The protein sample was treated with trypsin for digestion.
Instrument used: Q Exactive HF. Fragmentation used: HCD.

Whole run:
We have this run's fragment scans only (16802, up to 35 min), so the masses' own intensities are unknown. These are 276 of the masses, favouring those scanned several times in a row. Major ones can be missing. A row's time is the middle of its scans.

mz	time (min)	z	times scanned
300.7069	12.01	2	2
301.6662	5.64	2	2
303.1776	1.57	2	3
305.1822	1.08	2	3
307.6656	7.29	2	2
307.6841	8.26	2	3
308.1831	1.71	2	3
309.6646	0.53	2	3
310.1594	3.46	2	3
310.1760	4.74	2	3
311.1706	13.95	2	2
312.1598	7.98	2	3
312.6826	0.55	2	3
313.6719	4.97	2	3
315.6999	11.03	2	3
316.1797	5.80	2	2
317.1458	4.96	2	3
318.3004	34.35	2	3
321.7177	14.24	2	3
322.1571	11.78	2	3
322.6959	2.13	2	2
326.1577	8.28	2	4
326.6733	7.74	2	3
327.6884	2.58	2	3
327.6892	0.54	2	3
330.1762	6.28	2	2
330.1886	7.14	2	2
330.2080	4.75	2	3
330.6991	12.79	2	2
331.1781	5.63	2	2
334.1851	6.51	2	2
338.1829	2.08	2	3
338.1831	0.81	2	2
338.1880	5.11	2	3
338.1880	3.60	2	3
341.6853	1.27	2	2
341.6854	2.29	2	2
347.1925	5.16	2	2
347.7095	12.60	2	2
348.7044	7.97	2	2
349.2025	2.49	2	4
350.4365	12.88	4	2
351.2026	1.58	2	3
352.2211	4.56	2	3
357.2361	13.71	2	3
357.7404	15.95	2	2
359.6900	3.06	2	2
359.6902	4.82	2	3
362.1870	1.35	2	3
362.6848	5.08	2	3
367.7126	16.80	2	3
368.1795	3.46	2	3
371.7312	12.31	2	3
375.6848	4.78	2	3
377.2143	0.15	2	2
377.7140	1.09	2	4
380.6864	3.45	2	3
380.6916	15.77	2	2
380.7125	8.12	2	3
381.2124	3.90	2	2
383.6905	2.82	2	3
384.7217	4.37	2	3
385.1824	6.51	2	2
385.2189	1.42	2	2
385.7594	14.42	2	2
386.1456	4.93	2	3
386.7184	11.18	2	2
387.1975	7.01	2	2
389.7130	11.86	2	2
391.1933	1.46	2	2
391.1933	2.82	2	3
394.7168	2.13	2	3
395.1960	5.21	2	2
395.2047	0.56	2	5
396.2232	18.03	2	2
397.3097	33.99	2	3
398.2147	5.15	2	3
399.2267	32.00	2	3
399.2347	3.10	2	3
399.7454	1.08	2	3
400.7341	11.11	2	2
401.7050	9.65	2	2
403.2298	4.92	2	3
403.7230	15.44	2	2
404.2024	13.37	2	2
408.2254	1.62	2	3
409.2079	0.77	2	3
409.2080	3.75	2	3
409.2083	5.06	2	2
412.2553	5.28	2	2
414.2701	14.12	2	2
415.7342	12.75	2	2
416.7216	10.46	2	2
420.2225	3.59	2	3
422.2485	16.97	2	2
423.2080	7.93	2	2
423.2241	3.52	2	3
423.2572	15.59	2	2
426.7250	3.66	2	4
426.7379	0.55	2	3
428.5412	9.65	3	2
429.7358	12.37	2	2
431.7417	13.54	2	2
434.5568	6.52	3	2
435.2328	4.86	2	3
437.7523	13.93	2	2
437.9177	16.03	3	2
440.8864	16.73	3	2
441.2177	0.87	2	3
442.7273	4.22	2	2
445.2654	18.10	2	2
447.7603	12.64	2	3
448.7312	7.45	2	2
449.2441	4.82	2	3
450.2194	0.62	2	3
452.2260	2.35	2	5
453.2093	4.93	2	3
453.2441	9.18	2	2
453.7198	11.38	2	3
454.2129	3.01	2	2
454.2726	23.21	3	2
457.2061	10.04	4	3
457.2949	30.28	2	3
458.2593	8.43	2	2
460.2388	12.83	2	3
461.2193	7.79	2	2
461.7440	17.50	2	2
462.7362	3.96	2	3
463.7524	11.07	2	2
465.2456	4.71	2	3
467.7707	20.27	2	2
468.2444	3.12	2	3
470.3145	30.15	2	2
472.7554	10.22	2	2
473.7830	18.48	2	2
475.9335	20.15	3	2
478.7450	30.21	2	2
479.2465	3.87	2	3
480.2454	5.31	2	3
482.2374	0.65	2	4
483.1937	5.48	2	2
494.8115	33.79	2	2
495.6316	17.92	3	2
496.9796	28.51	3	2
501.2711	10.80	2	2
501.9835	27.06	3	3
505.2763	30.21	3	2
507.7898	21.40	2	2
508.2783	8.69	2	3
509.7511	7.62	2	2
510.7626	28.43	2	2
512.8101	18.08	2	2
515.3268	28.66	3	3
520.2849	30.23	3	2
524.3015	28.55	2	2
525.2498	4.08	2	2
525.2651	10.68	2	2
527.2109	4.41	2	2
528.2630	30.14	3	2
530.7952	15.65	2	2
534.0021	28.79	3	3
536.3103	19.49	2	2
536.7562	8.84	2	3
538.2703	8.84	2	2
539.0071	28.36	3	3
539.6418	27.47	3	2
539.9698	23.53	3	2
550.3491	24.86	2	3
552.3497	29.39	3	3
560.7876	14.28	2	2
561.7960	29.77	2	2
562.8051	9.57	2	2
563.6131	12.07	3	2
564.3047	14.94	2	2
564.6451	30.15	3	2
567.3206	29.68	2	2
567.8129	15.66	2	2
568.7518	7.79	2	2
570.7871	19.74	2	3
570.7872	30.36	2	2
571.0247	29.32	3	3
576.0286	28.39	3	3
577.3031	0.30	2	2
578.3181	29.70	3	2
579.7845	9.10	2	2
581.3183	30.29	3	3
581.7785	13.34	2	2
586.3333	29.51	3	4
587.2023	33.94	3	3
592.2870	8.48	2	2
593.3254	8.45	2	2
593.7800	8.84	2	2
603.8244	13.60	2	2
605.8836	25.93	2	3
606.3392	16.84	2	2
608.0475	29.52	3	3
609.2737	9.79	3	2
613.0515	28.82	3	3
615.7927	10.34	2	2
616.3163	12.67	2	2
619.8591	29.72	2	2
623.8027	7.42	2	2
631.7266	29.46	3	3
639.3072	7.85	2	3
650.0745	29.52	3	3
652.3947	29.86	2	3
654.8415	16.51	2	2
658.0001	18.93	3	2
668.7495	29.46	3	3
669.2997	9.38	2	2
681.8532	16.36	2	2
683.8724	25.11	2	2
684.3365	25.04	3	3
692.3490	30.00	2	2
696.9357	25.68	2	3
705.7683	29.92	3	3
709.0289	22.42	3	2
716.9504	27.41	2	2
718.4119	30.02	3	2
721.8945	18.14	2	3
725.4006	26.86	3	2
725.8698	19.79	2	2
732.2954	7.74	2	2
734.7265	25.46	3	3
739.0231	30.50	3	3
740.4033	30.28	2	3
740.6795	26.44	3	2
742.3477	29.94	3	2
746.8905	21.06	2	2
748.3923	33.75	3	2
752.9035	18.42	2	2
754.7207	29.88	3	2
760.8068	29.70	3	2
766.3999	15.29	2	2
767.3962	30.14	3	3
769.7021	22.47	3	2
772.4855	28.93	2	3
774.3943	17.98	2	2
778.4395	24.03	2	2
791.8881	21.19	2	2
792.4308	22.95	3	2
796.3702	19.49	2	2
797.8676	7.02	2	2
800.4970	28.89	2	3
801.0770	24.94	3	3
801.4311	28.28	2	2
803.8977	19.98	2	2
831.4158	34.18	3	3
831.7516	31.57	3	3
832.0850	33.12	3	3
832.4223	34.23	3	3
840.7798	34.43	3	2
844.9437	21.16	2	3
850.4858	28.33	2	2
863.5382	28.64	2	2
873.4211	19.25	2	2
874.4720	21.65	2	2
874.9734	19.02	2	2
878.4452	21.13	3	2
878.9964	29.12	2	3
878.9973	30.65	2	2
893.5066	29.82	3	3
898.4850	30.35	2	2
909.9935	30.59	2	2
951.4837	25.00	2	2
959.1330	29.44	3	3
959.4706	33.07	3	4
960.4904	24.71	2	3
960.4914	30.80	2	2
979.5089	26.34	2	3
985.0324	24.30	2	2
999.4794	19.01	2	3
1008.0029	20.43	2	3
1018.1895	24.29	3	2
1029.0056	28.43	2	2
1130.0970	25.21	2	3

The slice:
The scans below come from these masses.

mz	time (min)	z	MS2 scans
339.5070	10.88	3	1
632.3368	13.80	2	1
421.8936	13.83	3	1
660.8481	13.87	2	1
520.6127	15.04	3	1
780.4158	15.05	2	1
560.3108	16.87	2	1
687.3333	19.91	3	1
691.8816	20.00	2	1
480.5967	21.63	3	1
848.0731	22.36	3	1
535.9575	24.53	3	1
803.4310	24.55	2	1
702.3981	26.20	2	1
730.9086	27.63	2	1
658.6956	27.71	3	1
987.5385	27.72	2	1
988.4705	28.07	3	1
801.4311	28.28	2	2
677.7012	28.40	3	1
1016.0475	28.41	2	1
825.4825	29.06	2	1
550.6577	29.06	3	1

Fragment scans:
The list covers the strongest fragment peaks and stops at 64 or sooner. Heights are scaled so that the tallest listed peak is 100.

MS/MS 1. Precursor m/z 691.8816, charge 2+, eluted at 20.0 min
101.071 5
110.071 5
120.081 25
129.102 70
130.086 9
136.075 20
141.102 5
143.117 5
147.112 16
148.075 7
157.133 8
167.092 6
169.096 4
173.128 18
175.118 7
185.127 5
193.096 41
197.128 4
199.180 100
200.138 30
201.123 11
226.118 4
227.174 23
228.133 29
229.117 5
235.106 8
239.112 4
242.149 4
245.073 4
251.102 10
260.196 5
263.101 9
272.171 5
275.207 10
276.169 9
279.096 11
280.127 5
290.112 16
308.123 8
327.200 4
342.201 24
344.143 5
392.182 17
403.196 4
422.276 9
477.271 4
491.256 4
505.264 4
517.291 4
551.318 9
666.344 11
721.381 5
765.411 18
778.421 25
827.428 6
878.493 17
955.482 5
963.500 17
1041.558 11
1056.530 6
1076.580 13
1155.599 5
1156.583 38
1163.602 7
Fragment matches: imm(F) 120.081, y1-18 129.102, y1-17 130.086, imm(Y) 136.075, y1 147.112, a2 199.180, internal-ID-28 201.123, b2 227.174, internal-ID 229.117, internal-DY-28 251.102, y2 275.207, internal-FK 276.169, internal-DY 279.096, b3 342.201, internal-VDE 344.143, internal-IDY 392.182, y3 422.276, a4 477.271, b4 505.264, y4 551.318, y5 666.344, y6 765.411, y7 878.493, y8 1041.558, y9 1156.583
Call: LIDYLVDEFKK
ID confidence: very high
Also possible: nothing close

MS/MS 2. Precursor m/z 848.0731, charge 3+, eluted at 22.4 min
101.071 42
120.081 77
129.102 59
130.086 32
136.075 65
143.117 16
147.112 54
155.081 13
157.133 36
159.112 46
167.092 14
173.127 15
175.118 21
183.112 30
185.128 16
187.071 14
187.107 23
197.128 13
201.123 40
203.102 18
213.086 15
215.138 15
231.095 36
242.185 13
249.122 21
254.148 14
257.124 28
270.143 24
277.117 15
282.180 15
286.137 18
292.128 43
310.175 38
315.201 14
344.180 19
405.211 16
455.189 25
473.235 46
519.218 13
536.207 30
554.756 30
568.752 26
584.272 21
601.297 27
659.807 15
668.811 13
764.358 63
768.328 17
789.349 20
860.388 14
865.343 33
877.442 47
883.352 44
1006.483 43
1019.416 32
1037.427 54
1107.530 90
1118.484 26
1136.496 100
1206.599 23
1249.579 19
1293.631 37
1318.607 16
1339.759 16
Fragment matches: imm(Q) 101.071, imm(F) 120.081, y1-18 129.102, y1-17 130.086, imm(Y) 136.075, y1 147.112, internal-PG 155.081, internal-SV-28 159.112, internal-IS-28 173.127, internal-IS-18 183.112, internal-SV 187.107, internal-IS 201.123, internal-TE-28 203.102, internal-DP 213.086, internal-TE 231.095, a2 249.122, internal-PGV 254.148, b2 277.117, internal-YQ 292.128, y2 310.175, internal-TEI 344.180, internal-IYQ 405.211, internal-YQY 455.189, y3 473.235, b9^2 519.218, internal-PH[+57.0215]ED 536.207, b10^2 568.752, y4-17 584.272, y4 601.297, b12-18^2 659.807, b12^2 668.811, y5 764.358, b6 768.328, b7-18 865.343, y6 877.442, b7 883.352, y7 1006.483, b9-18 1019.416, b9 1037.427, y8 1107.530, b10-18 1118.484, b10 1136.496, y9 1206.599, b11 1249.579, y10 1293.631, b12-18 1318.607
Call: EFAPH[+57.0215]EDPGVISVTEIYQYYK
ID confidence: low
Also possible: EFAPHE[+57.0215]DPGVISVTEIYQYYK (very low)

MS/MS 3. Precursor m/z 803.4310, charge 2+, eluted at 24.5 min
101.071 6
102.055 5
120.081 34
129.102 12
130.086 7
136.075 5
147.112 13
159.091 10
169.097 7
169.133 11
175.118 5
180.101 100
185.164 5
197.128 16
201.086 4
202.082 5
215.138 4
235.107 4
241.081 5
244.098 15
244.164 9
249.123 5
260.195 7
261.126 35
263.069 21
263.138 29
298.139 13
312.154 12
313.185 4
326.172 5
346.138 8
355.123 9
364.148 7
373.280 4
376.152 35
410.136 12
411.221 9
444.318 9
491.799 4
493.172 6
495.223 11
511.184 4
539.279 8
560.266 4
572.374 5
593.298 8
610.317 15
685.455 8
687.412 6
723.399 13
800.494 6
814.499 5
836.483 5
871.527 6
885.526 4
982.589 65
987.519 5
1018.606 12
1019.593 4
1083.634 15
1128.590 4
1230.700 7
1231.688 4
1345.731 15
Fragment matches: imm(Q) 101.071, imm(E) 102.055, imm(F) 120.081, y1-18 129.102, y1-17 130.086, y1 147.112, b2-64 197.128, y2 260.195, b2 261.126, internal-PAE 298.139, b3-64 312.154, internal-LQA 313.185, internal-DFT-18 346.138, internal-DFT 364.148, y3 373.280, b3 376.152, internal-M[+15.9949]DF 410.136, internal-PAEL 411.221, y4 444.318, y9^2 491.799, internal-M[+15.9949]DFT 511.184, internal-PAELQ 539.279, b5-64 560.266, y5 572.374, internal-PAELQA 610.317, y6 685.455, y7 814.499, y9 982.589, y10 1083.634, y11 1230.700, y12 1345.731
Call: LM[+15.9949]DFTPAELQALLK
ID confidence: very high
Also possible: nothing close

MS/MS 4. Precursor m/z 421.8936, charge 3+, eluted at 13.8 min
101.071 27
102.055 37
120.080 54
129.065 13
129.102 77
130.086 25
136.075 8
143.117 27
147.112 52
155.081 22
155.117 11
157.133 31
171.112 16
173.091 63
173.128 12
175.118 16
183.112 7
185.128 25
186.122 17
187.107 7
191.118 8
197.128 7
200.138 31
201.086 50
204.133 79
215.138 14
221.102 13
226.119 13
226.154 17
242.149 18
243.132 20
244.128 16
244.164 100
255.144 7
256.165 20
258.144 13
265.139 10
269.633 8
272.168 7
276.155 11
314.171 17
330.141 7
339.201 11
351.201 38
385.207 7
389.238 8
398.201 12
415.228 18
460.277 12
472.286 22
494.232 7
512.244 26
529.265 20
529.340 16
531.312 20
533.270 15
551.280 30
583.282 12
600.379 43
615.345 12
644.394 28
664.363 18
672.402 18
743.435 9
Fragment matches: imm(Q) 101.071, imm(E) 102.055, imm(F) 120.080, y1-18 129.102, y1-17 130.086, y1 147.112, b2-17 183.112, y2-18 186.122, y2-17 187.107, b2 200.138, y2 204.133, b5^2 265.139, internal-ALE 314.171, internal-SQN 330.141, y3 351.201, internal-ALEA 385.207, b4-17 398.201, b4 415.228, b5-17 512.244, b5 529.265, y5-18 533.270, y5 551.280, b6-17 583.282, y6 664.363
Call: KASQNALEAFGK
ID confidence: very high
Also possible: nothing close

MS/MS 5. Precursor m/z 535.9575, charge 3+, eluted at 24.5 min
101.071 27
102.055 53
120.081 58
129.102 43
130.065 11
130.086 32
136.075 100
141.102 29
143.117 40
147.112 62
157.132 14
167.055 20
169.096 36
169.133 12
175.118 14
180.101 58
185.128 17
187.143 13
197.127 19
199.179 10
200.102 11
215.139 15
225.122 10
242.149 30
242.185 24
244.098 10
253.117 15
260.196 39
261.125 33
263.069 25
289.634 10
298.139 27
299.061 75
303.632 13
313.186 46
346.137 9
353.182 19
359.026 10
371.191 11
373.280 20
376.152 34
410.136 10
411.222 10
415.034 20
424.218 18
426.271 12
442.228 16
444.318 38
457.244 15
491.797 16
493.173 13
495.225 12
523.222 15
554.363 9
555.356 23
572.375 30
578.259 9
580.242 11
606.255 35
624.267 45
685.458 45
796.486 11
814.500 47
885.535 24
The same neutral mass as scan 3, in a different charge state and at about the same time. Shared peaks include scan 3's y1, y2, y3, y4, y5, y6, y7 and y9^2.
Fragment matches: imm(Q) 101.071, imm(E) 102.055, imm(F) 120.081, y1-18 129.102, y1-17 130.086, y1 147.112, y3^2 187.143, b2-64 197.127, y2-18 242.185, y2 260.196, b2 261.125, internal-PAE 298.139, internal-LQA 313.186, internal-ELQ-18 353.182, internal-ELQ 371.191, y3 373.280, b3 376.152, internal-M[+15.9949]DF 410.136, internal-PAEL 411.222, internal-LQAL 426.271, internal-AELQ 442.228, y4 444.318, y9^2 491.797, a4 495.225, b4 523.222, y5 572.375, b5-18 606.255, b5 624.267, y6 685.458, y7-18 796.486, y7 814.500, y8 885.535
Call: LM[+15.9949]DFTPAELQALLK
ID confidence: very high
Also possible: nothing close

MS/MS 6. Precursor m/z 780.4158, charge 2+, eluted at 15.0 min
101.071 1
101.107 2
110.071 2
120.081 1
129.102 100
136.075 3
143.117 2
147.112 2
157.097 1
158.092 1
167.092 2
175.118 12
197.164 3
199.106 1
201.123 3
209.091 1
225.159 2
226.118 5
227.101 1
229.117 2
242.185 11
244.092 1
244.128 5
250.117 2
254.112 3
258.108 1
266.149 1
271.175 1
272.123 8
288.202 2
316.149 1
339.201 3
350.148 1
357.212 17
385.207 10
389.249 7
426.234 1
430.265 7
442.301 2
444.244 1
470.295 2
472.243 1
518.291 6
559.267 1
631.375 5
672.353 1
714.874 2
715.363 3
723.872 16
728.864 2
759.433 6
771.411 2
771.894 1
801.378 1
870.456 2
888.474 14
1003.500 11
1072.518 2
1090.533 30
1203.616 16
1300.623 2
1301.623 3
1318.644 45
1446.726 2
Fragment matches: imm(Q) 101.071, imm(K) 101.107, y1-17 158.092, y1 175.118, internal-LS 201.123, b2-17 225.159, internal-DL 229.117, b2 242.185, internal-KD 244.128, internal-EQ 258.108, y2-17 271.175, y2 288.202, internal-DLS 316.149, b3-18 339.201, b3 357.212, y3 389.249, a4 442.301, internal-KDLS 444.244, b4 470.295, y4 518.291, y5 631.375, b6 672.353, y12-18^2 714.874, y12-17^2 715.363, y12^2 723.872, y6 759.433, p-18^2 771.411, p-17^2 771.894, y7-18 870.456, y7 888.474, y8 1003.500, y9-18 1072.518, y9 1090.533, y10 1203.616, y11-18 1300.623, y11-17 1301.623, y11 1318.644, y12 1446.726
Call: IKDLSDEQIETLR
ID confidence: very high
Also possible: nothing close

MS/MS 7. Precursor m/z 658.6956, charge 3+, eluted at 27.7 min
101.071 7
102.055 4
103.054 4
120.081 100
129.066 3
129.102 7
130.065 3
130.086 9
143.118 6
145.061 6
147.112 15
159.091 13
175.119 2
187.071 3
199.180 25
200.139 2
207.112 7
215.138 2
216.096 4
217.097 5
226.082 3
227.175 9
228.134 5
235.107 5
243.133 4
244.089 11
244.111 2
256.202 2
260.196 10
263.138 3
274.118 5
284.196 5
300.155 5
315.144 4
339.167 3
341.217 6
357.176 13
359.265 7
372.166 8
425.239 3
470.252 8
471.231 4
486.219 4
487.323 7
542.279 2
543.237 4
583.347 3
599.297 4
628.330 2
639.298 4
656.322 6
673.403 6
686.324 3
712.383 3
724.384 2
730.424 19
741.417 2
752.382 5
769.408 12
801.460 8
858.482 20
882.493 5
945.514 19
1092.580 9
Fragment matches: imm(Q) 101.071, imm(E) 102.055, imm(F) 120.081, internal-GA 129.066, y1-18 129.102, y1-17 130.086, internal-SG 145.061, y1 147.112, imm(W) 159.091, internal-EG 187.071, a2 199.180, internal-IN-28 200.139, internal-FS-28 207.112, internal-EL-28 215.138, internal-SGA 216.096, internal-FS-18 217.097, b2 227.175, internal-IN 228.134, internal-FS 235.107, internal-EL 243.133, y2 260.196, internal-LEG 300.155, internal-WQ 315.144, internal-INE-18 339.167, b3 341.217, internal-INE 357.176, y3 359.265, internal-GWQ 372.166, internal-GWQV 471.231, internal-NELE 486.219, y4 487.323, b5 583.347, y5 673.403, b6 712.383, y6 730.424, a7 741.417, b7-17 752.382, b7 769.408, y7 801.460, y8 858.482, b8 882.493, y9 945.514, y10 1092.580
Call: IINELEGIFSGAGWQVLK
ID confidence: very high
Also possible: nothing close

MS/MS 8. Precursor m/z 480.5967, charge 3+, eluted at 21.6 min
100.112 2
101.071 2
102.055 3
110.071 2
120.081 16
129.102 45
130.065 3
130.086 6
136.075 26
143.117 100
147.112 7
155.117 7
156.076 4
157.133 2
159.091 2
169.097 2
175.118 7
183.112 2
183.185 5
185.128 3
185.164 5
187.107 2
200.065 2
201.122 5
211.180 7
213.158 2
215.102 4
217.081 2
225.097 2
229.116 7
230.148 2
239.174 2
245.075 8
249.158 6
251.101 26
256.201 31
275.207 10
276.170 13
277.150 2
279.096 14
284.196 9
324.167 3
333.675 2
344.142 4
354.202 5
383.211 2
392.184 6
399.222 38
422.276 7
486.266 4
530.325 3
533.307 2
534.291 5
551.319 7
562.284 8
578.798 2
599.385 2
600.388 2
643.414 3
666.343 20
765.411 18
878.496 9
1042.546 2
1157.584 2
Compared with scan 1, the neutral mass is about 57.02 Da heavier. The peaks in common include scan 1's y1, y2, y3, y4, y5, y6 and y7. Shifted by that mass: scan 1's b2 to 284.196, b3 to 399.222, b4 to 562.284.
Fragment matches: imm(E) 102.055, imm(F) 120.081, y1-18 129.102, y1-17 130.086, imm(Y) 136.075, a1 143.117, y1 147.112, internal-LV-28 185.164, internal-VD-28 187.107, internal-ID-28 201.122, internal-LV 213.158, internal-VD 215.102, internal-DE-28 217.081, internal-ID 229.116, internal-DE 245.075, internal-DY-28 251.101, a2 256.201, y2 275.207, internal-FK 276.170, internal-DY 279.096, b2 284.196, y5^2 333.675, internal-VDE 344.142, y6^2 383.211, internal-IDY 392.184, b3 399.222, y3 422.276, y4-18 533.307, y4-17 534.291, y4 551.319, b4 562.284, y9^2 578.798, y5 666.343, y6 765.411, y7 878.496
Call: [+57.0215]-LIDYLVDEFKK
ID confidence: moderate
Also possible: nothing close

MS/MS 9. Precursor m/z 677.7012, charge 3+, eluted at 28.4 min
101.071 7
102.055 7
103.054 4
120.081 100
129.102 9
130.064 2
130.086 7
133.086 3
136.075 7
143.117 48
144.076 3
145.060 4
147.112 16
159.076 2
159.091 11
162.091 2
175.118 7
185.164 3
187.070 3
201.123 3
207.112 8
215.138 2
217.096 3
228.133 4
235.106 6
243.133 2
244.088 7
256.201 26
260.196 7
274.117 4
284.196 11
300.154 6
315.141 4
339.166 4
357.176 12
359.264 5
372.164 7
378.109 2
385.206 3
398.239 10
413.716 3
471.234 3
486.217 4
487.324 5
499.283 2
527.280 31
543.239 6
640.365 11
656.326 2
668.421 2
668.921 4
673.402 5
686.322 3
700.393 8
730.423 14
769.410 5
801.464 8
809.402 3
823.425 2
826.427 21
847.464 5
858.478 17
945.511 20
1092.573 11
Compared with scan 7, the neutral mass is about 57.02 Da heavier. The peaks in common include that scan's y3, y4, y5, y6, y7, y8, y9 and y10. Moved by the same mass: scan 7's b2 to 284.196, b3 to 398.239, b5 to 640.365, b6 to 769.410, b7 to 826.427.
Fragment matches: imm(Q) 101.071, imm(E) 102.055, imm(F) 120.081, y1-18 129.102, y1-17 130.086, a1 143.117, internal-SG 145.060, y1 147.112, internal-EG-28 159.076, imm(W) 159.091, internal-EG 187.070, internal-FS-28 207.112, internal-EL-28 215.138, internal-FS-18 217.096, internal-IN 228.133, internal-FS 235.106, internal-EL 243.133, a2 256.201, y2 260.196, b2 284.196, internal-LEG 300.154, internal-WQ 315.141, internal-INE-18 339.166, internal-INE 357.176, y3 359.264, internal-GWQ 372.164, b3 398.239, internal-GWQV 471.234, internal-NELE 486.217, y4 487.324, a4 499.283, b4 527.280, b5 640.365, y5 673.402, y6 730.423, b6 769.410, y7 801.464, b7-17 809.402, b7 826.427, y8 858.478, y9 945.511, y10 1092.573
Call: [+57.0215]-IINELEGIFSGAGWQVLK
ID confidence: moderate
Also possible: nothing close

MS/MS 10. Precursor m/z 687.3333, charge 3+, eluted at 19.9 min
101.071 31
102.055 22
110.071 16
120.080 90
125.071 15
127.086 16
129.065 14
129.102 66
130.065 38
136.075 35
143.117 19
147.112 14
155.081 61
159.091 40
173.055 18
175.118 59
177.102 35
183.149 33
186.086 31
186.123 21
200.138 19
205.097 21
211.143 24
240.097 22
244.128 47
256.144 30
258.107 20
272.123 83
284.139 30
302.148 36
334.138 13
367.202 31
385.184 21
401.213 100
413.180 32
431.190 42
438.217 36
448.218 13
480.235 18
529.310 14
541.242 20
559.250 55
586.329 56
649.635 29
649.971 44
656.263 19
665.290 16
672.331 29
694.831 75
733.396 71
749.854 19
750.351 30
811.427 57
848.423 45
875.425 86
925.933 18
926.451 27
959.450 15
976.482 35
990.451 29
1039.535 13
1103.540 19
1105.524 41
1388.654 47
Fragment matches: imm(Q) 101.071, imm(E) 102.055, imm(F) 120.080, imm(W) 159.091, y1 175.118, a2 183.149, b2 211.143, internal-PGF 302.148, internal-GFE 334.138, y6^2 367.202, y3 401.213, internal-PWE 413.180, internal-PGFE 431.190, internal-DFGK 448.218, y8-17^2 480.235, y4 529.310, internal-EQPW 541.242, internal-PGFEQ 559.250, y5 586.329, y16^3 649.635, y16^3 13C 649.971, internal-PWEQD 656.263, b6 672.331, y11^2 694.831, y6 733.396, y12-18^2 749.854, y12-17^2 750.351, y7 848.423, y8-17 959.450, y8 976.482, y9 1105.524, y11 1388.654
Call: IPGFEQPWEQDFGKPER
ID confidence: very high
Also possible: nothing close

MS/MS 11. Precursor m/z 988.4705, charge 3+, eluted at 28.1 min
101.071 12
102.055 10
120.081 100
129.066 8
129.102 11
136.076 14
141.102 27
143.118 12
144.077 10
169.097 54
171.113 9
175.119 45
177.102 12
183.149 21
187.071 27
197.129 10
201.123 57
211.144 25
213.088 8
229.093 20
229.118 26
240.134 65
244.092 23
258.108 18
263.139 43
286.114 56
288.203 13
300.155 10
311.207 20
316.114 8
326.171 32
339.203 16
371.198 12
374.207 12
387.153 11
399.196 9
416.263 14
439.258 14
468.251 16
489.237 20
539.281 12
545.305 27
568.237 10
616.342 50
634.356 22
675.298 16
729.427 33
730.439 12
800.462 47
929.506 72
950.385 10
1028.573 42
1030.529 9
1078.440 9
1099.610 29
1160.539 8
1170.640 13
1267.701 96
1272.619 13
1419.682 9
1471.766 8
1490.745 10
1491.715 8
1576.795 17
Fragment matches: imm(Q) 101.071, imm(E) 102.055, imm(F) 120.081, imm(Y) 136.076, internal-PA-28 141.102, internal-AV-28 143.118, internal-PA 169.097, internal-AV 171.113, y1 175.119, internal-IP-28 183.149, internal-DA 187.071, a2 201.123, internal-IP 211.144, b2 229.118, internal-PAA 240.134, internal-GEG 244.092, internal-EQ 258.108, y2 288.203, internal-AVE 300.155, b3 326.171, internal-PAAV 339.203, internal-PLY 374.207, y3 416.263, b4 439.258, internal-PLYD 489.237, internal-PAAVEA 539.281, y4 545.305, y5 616.342, y12^2 634.356, internal-PLYDAD 675.298, y6 729.427, y7 800.462, y8 929.506, y9 1028.573, y10 1099.610, y11 1170.640, y12 1267.701
Call: DIPLYDADM[+15.9949]QQGEGFPAAVEAIAEQIR
ID confidence: very high
Also possible: nothing close

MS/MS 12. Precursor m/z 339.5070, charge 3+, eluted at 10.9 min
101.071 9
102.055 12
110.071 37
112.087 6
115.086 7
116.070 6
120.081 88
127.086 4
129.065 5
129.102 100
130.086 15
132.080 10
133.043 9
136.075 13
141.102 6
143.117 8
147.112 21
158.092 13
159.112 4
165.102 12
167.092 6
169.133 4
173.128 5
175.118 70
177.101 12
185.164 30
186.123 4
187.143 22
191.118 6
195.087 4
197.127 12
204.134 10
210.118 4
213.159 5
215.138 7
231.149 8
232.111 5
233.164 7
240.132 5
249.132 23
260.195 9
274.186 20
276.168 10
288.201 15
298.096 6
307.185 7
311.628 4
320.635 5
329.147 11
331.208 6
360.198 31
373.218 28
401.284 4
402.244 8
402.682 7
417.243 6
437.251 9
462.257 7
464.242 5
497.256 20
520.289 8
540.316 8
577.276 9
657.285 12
Fragment matches: imm(H) 110.071, imm(R-17) 112.087, imm(F) 120.081, imm(C(cam)) 133.043, y1-17 158.092, y1 175.118, a2 185.164, b2 213.159, y5^2 249.132, y6-17^2 320.635, y6^2 329.147, y4 360.198, y7^2 402.682, y5 497.256, y6 657.285
Call: VLFC[+57.0215]HGGAR
ID confidence: very high
Also possible: nothing close

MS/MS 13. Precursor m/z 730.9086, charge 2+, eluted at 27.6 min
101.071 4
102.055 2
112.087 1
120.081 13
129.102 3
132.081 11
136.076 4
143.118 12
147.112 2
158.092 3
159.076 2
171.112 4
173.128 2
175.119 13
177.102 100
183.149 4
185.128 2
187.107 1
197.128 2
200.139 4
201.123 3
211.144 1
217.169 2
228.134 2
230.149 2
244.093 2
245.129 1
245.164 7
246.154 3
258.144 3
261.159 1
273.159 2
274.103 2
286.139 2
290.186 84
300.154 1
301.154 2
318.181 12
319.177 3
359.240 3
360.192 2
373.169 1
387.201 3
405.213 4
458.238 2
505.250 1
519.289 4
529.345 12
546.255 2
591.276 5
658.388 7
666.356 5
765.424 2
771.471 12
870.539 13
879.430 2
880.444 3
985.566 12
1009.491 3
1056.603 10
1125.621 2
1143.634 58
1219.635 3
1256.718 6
Fragment matches: imm(E) 102.055, imm(R-17) 112.087, imm(F) 120.081, internal-GI-28 143.118, y1-17 158.092, internal-SA 159.076, internal-GI 171.112, internal-LS-28 173.128, y1 175.119, a1 177.102, internal-LA 185.128, internal-LS 201.123, y2 246.154, internal-SAD 274.103, internal-ADV 286.139, a2 290.186, internal-LEG 300.154, b2 318.181, y3 359.240, internal-SADV 373.169, b3-18 387.201, b3 405.213, b4-18 458.238, y5 529.345, b5 591.276, y6 658.388, y7 771.471, y8 870.539, y9 985.566, y10 1056.603, y11-18 1125.621, y11 1143.634, y12 1256.718
Call: [+57.0215]-FLSADVLEGILAR
ID confidence: moderate
Also possible: nothing close

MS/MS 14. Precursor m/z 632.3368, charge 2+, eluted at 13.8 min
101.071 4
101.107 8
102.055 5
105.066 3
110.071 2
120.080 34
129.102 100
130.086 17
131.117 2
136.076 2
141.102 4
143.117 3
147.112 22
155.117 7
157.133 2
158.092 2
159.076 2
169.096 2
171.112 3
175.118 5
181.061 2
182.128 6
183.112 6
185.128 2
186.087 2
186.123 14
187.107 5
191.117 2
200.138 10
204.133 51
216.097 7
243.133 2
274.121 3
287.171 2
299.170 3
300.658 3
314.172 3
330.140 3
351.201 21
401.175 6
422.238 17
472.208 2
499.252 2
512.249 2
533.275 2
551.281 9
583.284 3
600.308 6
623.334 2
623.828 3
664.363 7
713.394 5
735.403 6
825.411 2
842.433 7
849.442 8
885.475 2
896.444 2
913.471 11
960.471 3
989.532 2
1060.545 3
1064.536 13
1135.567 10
Same neutral mass as scan 4, in a different charge state and at about the same time. Shared peaks include scan 4's b2, y1, y2, y3, y5 and y6.
Fragment matches: imm(Q) 101.071, a1 101.107, imm(E) 102.055, imm(F) 120.080, y1-18 129.102, y1-17 130.086, y1 147.112, internal-AL-28 157.133, internal-NA-28 158.092, internal-AS 159.076, b2-18 182.128, b2-17 183.112, internal-AL 185.128, internal-NA 186.087, y2-18 186.123, y2-17 187.107, b2 200.138, y2 204.133, internal-SQ 216.097, internal-LE 243.133, b3 287.171, internal-NAL 299.170, b6^2 300.658, internal-ALE 314.172, internal-SQN 330.140, y3 351.201, internal-ASQN 401.175, y4 422.238, b5-17 512.249, y5-18 533.275, y5 551.281, b6-17 583.284, b6 600.308, p-18^2 623.334, p-17^2 623.828, y6 664.363, b7 713.394, y7 735.403, b8-17 825.411, b8 842.433, y8 849.442, a9 885.475, b9-17 896.444, b9 913.471, y9-17 960.471, b10 1060.545, y10 1064.536, y11 1135.567
Call: KASQNALEAFGK
ID confidence: very high
Also possible: nothing close

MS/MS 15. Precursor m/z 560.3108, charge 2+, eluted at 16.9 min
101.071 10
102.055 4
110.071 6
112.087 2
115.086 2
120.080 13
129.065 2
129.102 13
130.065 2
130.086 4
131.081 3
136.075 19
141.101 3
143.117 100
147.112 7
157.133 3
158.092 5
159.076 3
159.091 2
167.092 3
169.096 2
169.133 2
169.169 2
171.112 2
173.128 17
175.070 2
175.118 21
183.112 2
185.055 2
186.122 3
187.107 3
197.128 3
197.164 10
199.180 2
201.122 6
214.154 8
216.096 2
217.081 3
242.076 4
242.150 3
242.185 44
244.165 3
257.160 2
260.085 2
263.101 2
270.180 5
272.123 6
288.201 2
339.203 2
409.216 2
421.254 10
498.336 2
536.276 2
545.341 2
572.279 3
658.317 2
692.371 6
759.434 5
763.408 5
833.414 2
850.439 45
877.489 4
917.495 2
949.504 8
Fragment matches: internal-AG-28 101.071, imm(R-17) 112.087, imm(F) 120.080, internal-AG 129.065, internal-SA-28 131.081, a1 143.117, y1-17 158.092, internal-SA 159.076, internal-VS-18 169.096, b1 171.112, y1 175.118, internal-VS 187.107, internal-SAG 216.096, a2 242.185, y2-17 257.160, internal-DF 263.101, b2 270.180, internal-GVD 272.123, b3-18 339.203, y3 421.254, y4 536.276, y6 692.371, y7 763.408, y8-17 833.414, y8 850.439, y9 949.504
Call: [+57.0215]-LVSAGVDFVR
ID confidence: high
Also possible: nothing close

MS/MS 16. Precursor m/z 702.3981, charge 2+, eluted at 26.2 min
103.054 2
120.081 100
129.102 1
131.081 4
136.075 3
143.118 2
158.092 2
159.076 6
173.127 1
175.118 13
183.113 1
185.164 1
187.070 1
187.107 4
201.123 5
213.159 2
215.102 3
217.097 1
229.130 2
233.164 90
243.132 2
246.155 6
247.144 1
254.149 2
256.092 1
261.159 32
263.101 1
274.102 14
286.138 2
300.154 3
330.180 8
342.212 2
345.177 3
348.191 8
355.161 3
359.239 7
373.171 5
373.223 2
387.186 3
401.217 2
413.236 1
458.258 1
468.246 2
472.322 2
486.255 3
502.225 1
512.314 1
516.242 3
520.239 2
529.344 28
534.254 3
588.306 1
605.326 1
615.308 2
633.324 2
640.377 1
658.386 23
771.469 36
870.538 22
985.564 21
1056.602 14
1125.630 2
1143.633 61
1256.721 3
Fragment matches: imm(F) 120.081, internal-SA-28 131.081, y1-17 158.092, internal-SA 159.076, internal-LS-28 173.127, y1 175.118, internal-LS-18 183.113, internal-VL-28 185.164, internal-AD 187.070, internal-DV-28 187.107, internal-LS 201.123, internal-VL 213.159, internal-DV 215.102, y2-17 229.130, a2 233.164, internal-LE 243.132, y2 246.155, internal-SAD-18 256.092, b2 261.159, internal-SAD 274.102, internal-ADV 286.138, internal-EAV 300.154, b3-18 330.180, y3-17 342.212, b3 348.191, y3 359.239, internal-SADV 373.171, internal-LSAD 387.186, b4-18 401.217, internal-VLEA 413.236, y5-17 512.314, b5-18 516.242, y5 529.344, b5 534.254, a6 605.326, b6-18 615.308, b6 633.324, y6-18 640.377, y6 658.386, y7 771.469, y8 870.538, y9 985.564, y10 1056.602, y11-18 1125.630, y11 1143.633, y12 1256.721
Call: FLSADVLEAVLAR
ID confidence: low
Also possible: FLSADVLEGILAR (very low)

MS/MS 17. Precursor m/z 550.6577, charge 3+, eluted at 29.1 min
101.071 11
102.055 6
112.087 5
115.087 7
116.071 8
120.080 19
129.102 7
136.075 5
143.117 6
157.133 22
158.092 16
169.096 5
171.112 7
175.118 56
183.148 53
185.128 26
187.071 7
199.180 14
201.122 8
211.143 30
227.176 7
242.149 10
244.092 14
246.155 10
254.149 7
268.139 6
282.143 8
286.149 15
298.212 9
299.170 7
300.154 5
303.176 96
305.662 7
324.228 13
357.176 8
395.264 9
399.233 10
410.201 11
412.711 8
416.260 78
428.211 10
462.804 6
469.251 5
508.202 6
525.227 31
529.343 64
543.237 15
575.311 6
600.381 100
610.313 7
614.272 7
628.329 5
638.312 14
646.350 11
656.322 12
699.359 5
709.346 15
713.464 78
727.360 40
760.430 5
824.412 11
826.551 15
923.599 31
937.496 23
Fragment matches: imm(Q) 101.071, a1 102.055, imm(R-17) 112.087, internal-GL-28 143.117, internal-IA-28 157.133, y1-17 158.092, internal-AP 169.096, internal-GL 171.112, y1 175.118, internal-PI-28 183.148, internal-IA 185.128, b2 187.071, internal-IL-28 199.180, internal-PI 211.143, internal-IL 227.176, internal-LQ 242.149, internal-QD 244.092, y2 246.155, b3-18 282.143, y3-17 286.149, internal-ILA 298.212, internal-GLQ 299.170, b3 300.154, y3 303.176, internal-PIL 324.228, internal-LQD 357.176, internal-IAPI 395.264, y4-17 399.233, b4-18 410.201, y4 416.260, b4 428.211, b5-18 525.227, y5 529.343, b5 543.237, y6 600.381, a6 628.329, b6-18 638.312, b6 656.322, a7 699.359, b7-18 709.346, y7 713.464, b7 727.360, b8 824.412, y8 826.551, y9 923.599, b9 937.496
Call: EGLQDIAPILALLGAR
ID confidence: very high
Also possible: nothing close

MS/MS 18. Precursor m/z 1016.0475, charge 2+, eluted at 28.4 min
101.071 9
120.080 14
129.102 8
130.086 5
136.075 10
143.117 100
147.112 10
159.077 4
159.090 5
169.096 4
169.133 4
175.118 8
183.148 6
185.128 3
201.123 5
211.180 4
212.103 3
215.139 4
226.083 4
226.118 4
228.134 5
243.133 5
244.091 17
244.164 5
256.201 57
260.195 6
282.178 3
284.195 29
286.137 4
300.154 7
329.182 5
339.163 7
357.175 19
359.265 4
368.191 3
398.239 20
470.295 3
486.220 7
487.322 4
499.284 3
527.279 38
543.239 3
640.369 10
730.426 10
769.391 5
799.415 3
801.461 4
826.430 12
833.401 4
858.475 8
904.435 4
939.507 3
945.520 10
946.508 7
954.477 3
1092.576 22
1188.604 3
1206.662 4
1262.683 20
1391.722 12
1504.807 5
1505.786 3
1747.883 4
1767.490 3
Compared with scan 7, this peptide measures about 57.02 Da heavier. Shared peaks include scan 7's y2, y3, y4, y6, y7, y8, y9 and y10. Moved by the same mass: that scan's b2 to 284.195, b3 to 398.239, b5 to 640.369, b7 to 826.430, b8 to 939.507.
Fragment matches: imm(Q) 101.071, imm(F) 120.080, y1-18 129.102, y1-17 130.086, a1 143.117, y1 147.112, imm(W) 159.090, internal-EL-28 215.139, internal-NE-18 226.083, internal-IN 228.134, internal-EL 243.133, internal-NE 244.091, a2 256.201, y2 260.195, b2 284.195, internal-LEG 300.154, internal-INE-18 339.163, internal-INE 357.175, y3 359.265, b3 398.239, y4-17 470.295, internal-NELE 486.220, y4 487.322, a4 499.284, b4 527.279, b5 640.369, y6 730.426, y7 801.461, b7 826.430, y8 858.475, b8 939.507, y9 945.520, y10 1092.576, y12 1262.683, y13 1391.722, y14 1504.807, y16 1747.883
Call: [+57.0215]-IINELEGIFSGAGWQVLK
ID confidence: moderate
Also possible: nothing close

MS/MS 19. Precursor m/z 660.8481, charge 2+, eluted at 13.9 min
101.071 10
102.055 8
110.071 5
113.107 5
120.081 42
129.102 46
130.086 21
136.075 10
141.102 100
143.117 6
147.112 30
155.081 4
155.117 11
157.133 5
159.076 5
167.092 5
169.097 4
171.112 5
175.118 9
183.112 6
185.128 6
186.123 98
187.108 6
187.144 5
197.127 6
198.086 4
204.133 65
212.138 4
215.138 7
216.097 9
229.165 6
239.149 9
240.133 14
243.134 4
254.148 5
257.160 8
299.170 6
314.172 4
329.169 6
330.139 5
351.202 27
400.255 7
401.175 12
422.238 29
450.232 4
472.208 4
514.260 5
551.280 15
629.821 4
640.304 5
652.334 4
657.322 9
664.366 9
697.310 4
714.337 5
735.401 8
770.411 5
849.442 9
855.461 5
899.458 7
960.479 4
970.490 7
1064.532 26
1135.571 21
Against scan 14, this peptide measures about 57.02 Da heavier. The peaks in common include scan 14's y3, y4, y5, y6, y7, y8, y10 and y11. Shifted by that mass, divided by the ion's charge: that scan's b2 to 257.160, b6 to 657.322, b6^2 to 329.169, b7 to 770.411, b8 to 899.458.
Fragment matches: imm(Q) 101.071, imm(E) 102.055, imm(F) 120.081, y1-18 129.102, y1-17 130.086, y1 147.112, internal-AL-28 157.133, internal-AS 159.076, internal-AL 185.128, b1 186.123, y2-17 187.108, internal-SQ-18 198.086, y2 204.133, internal-LE-28 215.138, internal-SQ 216.097, a2 229.165, b2-18 239.149, b2-17 240.133, internal-LE 243.134, b2 257.160, internal-NAL 299.170, internal-ALE 314.172, b6^2 329.169, internal-SQN 330.139, y3 351.202, internal-ASQN 401.175, y4 422.238, b8^2 450.232, y5 551.280, b6-17 640.304, p-17^2 652.334, b6 657.322, y6 664.366, y7 735.401, b7 770.411, y8 849.442, b8 899.458, y9-17 960.479, b9 970.490, y10 1064.532, y11 1135.571
Call: [+57.0215]-KASQNALEAFGK
ID confidence: high
Also possible: K[+57.0215]ASQNALEAFGK (very low)

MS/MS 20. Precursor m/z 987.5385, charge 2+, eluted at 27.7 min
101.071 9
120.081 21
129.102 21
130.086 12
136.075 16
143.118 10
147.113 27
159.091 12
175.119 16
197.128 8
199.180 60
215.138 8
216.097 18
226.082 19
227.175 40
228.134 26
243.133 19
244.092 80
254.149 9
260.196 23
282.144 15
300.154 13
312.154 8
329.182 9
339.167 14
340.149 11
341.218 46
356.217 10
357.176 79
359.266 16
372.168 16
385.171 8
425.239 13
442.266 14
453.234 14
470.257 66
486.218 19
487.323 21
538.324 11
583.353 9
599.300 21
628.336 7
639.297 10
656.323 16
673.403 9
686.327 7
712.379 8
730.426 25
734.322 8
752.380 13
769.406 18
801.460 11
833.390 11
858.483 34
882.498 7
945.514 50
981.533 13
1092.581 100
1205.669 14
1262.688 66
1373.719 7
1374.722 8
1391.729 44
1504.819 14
Same neutral mass as scan 7, in a different charge state and at about the same time. Shared peaks include scan 7's y3, y4, y5, y6, y7, y8, y9 and y10.
Fragment matches: imm(Q) 101.071, imm(F) 120.081, y1-18 129.102, y1-17 130.086, y1 147.113, imm(W) 159.091, a2 199.180, internal-EL-28 215.138, internal-SGA 216.097, internal-NE-18 226.082, b2 227.175, internal-IN 228.134, internal-EL 243.133, internal-NE 244.092, y2 260.196, internal-LEG-18 282.144, internal-LEG 300.154, internal-INE-18 339.167, b3 341.218, internal-INE 357.176, y3 359.266, internal-GWQ 372.168, a4 442.266, b4-17 453.234, b4 470.257, internal-NELE 486.218, y4 487.323, y5 673.403, y6 730.426, b7-17 752.380, b7 769.406, y7 801.460, y8 858.483, b8 882.498, y9 945.514, y10 1092.581, y11 1205.669, y12 1262.688, y13-18 1373.719, y13-18 13C 1374.722, y13 1391.729, y14 1504.819
Call: IINELEGIFSGAGWQVLK
ID confidence: very high
Also possible: nothing close

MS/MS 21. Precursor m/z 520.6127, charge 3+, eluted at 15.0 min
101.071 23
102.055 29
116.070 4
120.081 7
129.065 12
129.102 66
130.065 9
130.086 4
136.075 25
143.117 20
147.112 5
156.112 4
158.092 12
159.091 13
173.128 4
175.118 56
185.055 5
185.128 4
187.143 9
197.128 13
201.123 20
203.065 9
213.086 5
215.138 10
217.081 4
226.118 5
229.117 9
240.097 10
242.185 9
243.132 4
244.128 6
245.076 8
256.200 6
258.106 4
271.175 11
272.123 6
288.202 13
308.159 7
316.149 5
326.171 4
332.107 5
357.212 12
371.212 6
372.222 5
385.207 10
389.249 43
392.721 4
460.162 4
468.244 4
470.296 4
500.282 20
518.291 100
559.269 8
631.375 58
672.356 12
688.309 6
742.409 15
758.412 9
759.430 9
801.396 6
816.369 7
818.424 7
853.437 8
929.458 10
Same neutral mass as scan 6, at another charge and at about the same time. Recurring here: scan 6's b4, b6, y1, y2, y3, y4, y5 and y6.
Fragment matches: imm(Q) 101.071, imm(E) 102.055, y1-17 158.092, internal-LS-28 173.128, y1 175.118, internal-SD-18 185.055, internal-TL-28 187.143, internal-TL-18 197.128, internal-LS 201.123, internal-SD 203.065, internal-TL 215.138, internal-DE-28 217.081, internal-DL 229.117, internal-EQ-18 240.097, b2 242.185, internal-IE 243.132, internal-KD 244.128, internal-DE 245.076, internal-EQ 258.106, y2-17 271.175, y2 288.202, internal-DLS 316.149, internal-SDE 332.107, b3 357.212, y6-18^2 371.212, y3-17 372.222, y3 389.249, internal-SDEQ 460.162, b4 470.296, y4-18 500.282, y4 518.291, y5 631.375, b6 672.356, y6-17 742.409, y6 759.430, b7 801.396, b8 929.458
Call: IKDLSDEQIETLR
ID confidence: very high
Also possible: nothing close

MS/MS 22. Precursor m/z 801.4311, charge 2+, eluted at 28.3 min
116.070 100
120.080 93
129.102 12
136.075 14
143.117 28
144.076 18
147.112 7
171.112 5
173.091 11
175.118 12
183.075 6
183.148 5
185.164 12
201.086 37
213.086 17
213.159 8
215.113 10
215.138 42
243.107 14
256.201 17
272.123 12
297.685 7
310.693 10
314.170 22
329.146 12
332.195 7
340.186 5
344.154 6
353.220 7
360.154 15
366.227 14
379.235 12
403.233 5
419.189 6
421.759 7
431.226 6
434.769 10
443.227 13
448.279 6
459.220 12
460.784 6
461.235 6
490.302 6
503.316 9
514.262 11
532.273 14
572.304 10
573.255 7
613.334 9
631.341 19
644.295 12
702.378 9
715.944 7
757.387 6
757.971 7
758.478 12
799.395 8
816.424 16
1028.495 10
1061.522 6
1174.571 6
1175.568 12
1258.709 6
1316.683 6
Fragment matches: y1 116.070, imm(F) 120.080, internal-AV-28 143.117, internal-AV 171.112, a2 173.091, b2-18 183.075, internal-VI-28 185.164, b2 201.086, internal-PD 213.086, internal-VI 213.159, y2 215.138, b3 314.170, internal-ALF 332.195, internal-PDF 360.154, internal-ALFA 403.233, b4-18 443.227, internal-PDFV 459.220, b4 461.235, b5-18 514.262, b5 532.273, internal-PDFVI 572.304, b6-18 613.334, b6 631.341, b7 702.378, b8-17 799.395, b8 816.424, b10 1028.495, b11 1175.568
Call: EALFAVANPDFVIVP
ID confidence: very high
Also possible: nothing close

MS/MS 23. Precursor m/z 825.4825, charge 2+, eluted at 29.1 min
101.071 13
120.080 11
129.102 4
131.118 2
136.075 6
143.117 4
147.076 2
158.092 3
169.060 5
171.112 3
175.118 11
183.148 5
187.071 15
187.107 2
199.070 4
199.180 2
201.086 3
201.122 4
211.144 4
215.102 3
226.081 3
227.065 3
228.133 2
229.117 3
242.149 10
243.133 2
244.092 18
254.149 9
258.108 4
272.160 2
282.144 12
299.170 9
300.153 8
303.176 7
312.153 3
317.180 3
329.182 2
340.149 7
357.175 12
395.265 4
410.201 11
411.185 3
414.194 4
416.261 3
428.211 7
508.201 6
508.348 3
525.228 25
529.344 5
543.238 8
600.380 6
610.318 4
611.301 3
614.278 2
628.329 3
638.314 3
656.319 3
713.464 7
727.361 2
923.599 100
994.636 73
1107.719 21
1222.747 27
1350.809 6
The same neutral mass as scan 17, in a different charge state and at about the same time. Recurring here: scan 17's b7, y1, y3, y4, y5, y6, y7 and y9.
Fragment matches: imm(Q) 101.071, internal-GL-28 143.117, y1-17 158.092, b2-18 169.060, internal-GL 171.112, y1 175.118, internal-PI-28 183.148, b2 187.071, internal-DI-28 201.122, internal-PI 211.144, internal-DI 229.117, internal-LQ 242.149, internal-QD 244.092, a3 272.160, b3-18 282.144, internal-GLQ 299.170, b3 300.153, y3 303.176, internal-LQD 357.175, internal-IAPI 395.265, b4-18 410.201, b4-17 411.185, internal-GLQD 414.194, y4 416.261, b4 428.211, internal-PILAL 508.348, b5-18 525.228, y5 529.344, b5 543.238, y6 600.380, a6 628.329, b6-18 638.314, b6 656.319, y7 713.464, b7 727.361, y9 923.599, y10 994.636, y11 1107.719, y12 1222.747, y13 1350.809
Call: EGLQDIAPILALLGAR
ID confidence: very high
Also possible: nothing close

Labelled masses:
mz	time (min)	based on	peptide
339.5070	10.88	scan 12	VLFC[+57.0215]HGGAR
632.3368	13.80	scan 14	KASQNALEAFGK
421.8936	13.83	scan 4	KASQNALEAFGK
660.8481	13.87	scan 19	[+57.0215]-KASQNALEAFGK (site uncertain)
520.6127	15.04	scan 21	IKDLSDEQIETLR
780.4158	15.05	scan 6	IKDLSDEQIETLR
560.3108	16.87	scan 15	[+57.0215]-LVSAGVDFVR
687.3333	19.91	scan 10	IPGFEQPWEQDFGKPER
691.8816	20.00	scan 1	LIDYLVDEFKK
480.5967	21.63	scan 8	[+57.0215]-LIDYLVDEFKK (uncertain)
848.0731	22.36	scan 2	EFAPH[+57.0215]EDPGVISVTEIYQYYK (uncertain)
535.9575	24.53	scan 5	LM[+15.9949]DFTPAELQALLK
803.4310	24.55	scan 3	LM[+15.9949]DFTPAELQALLK
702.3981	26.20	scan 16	FLSADVLEAVLAR (uncertain)
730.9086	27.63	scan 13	[+57.0215]-FLSADVLEGILAR (uncertain)
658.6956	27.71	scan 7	IINELEGIFSGAGWQVLK
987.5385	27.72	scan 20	IINELEGIFSGAGWQVLK
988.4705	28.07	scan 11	DIPLYDADM[+15.9949]QQGEGFPAAVEAIAEQIR
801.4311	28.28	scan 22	EALFAVANPDFVIVP
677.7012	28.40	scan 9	[+57.0215]-IINELEGIFSGAGWQVLK (uncertain)
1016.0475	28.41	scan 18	[+57.0215]-IINELEGIFSGAGWQVLK (uncertain)
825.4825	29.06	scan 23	EGLQDIAPILALLGAR
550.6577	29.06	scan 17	EGLQDIAPILALLGAR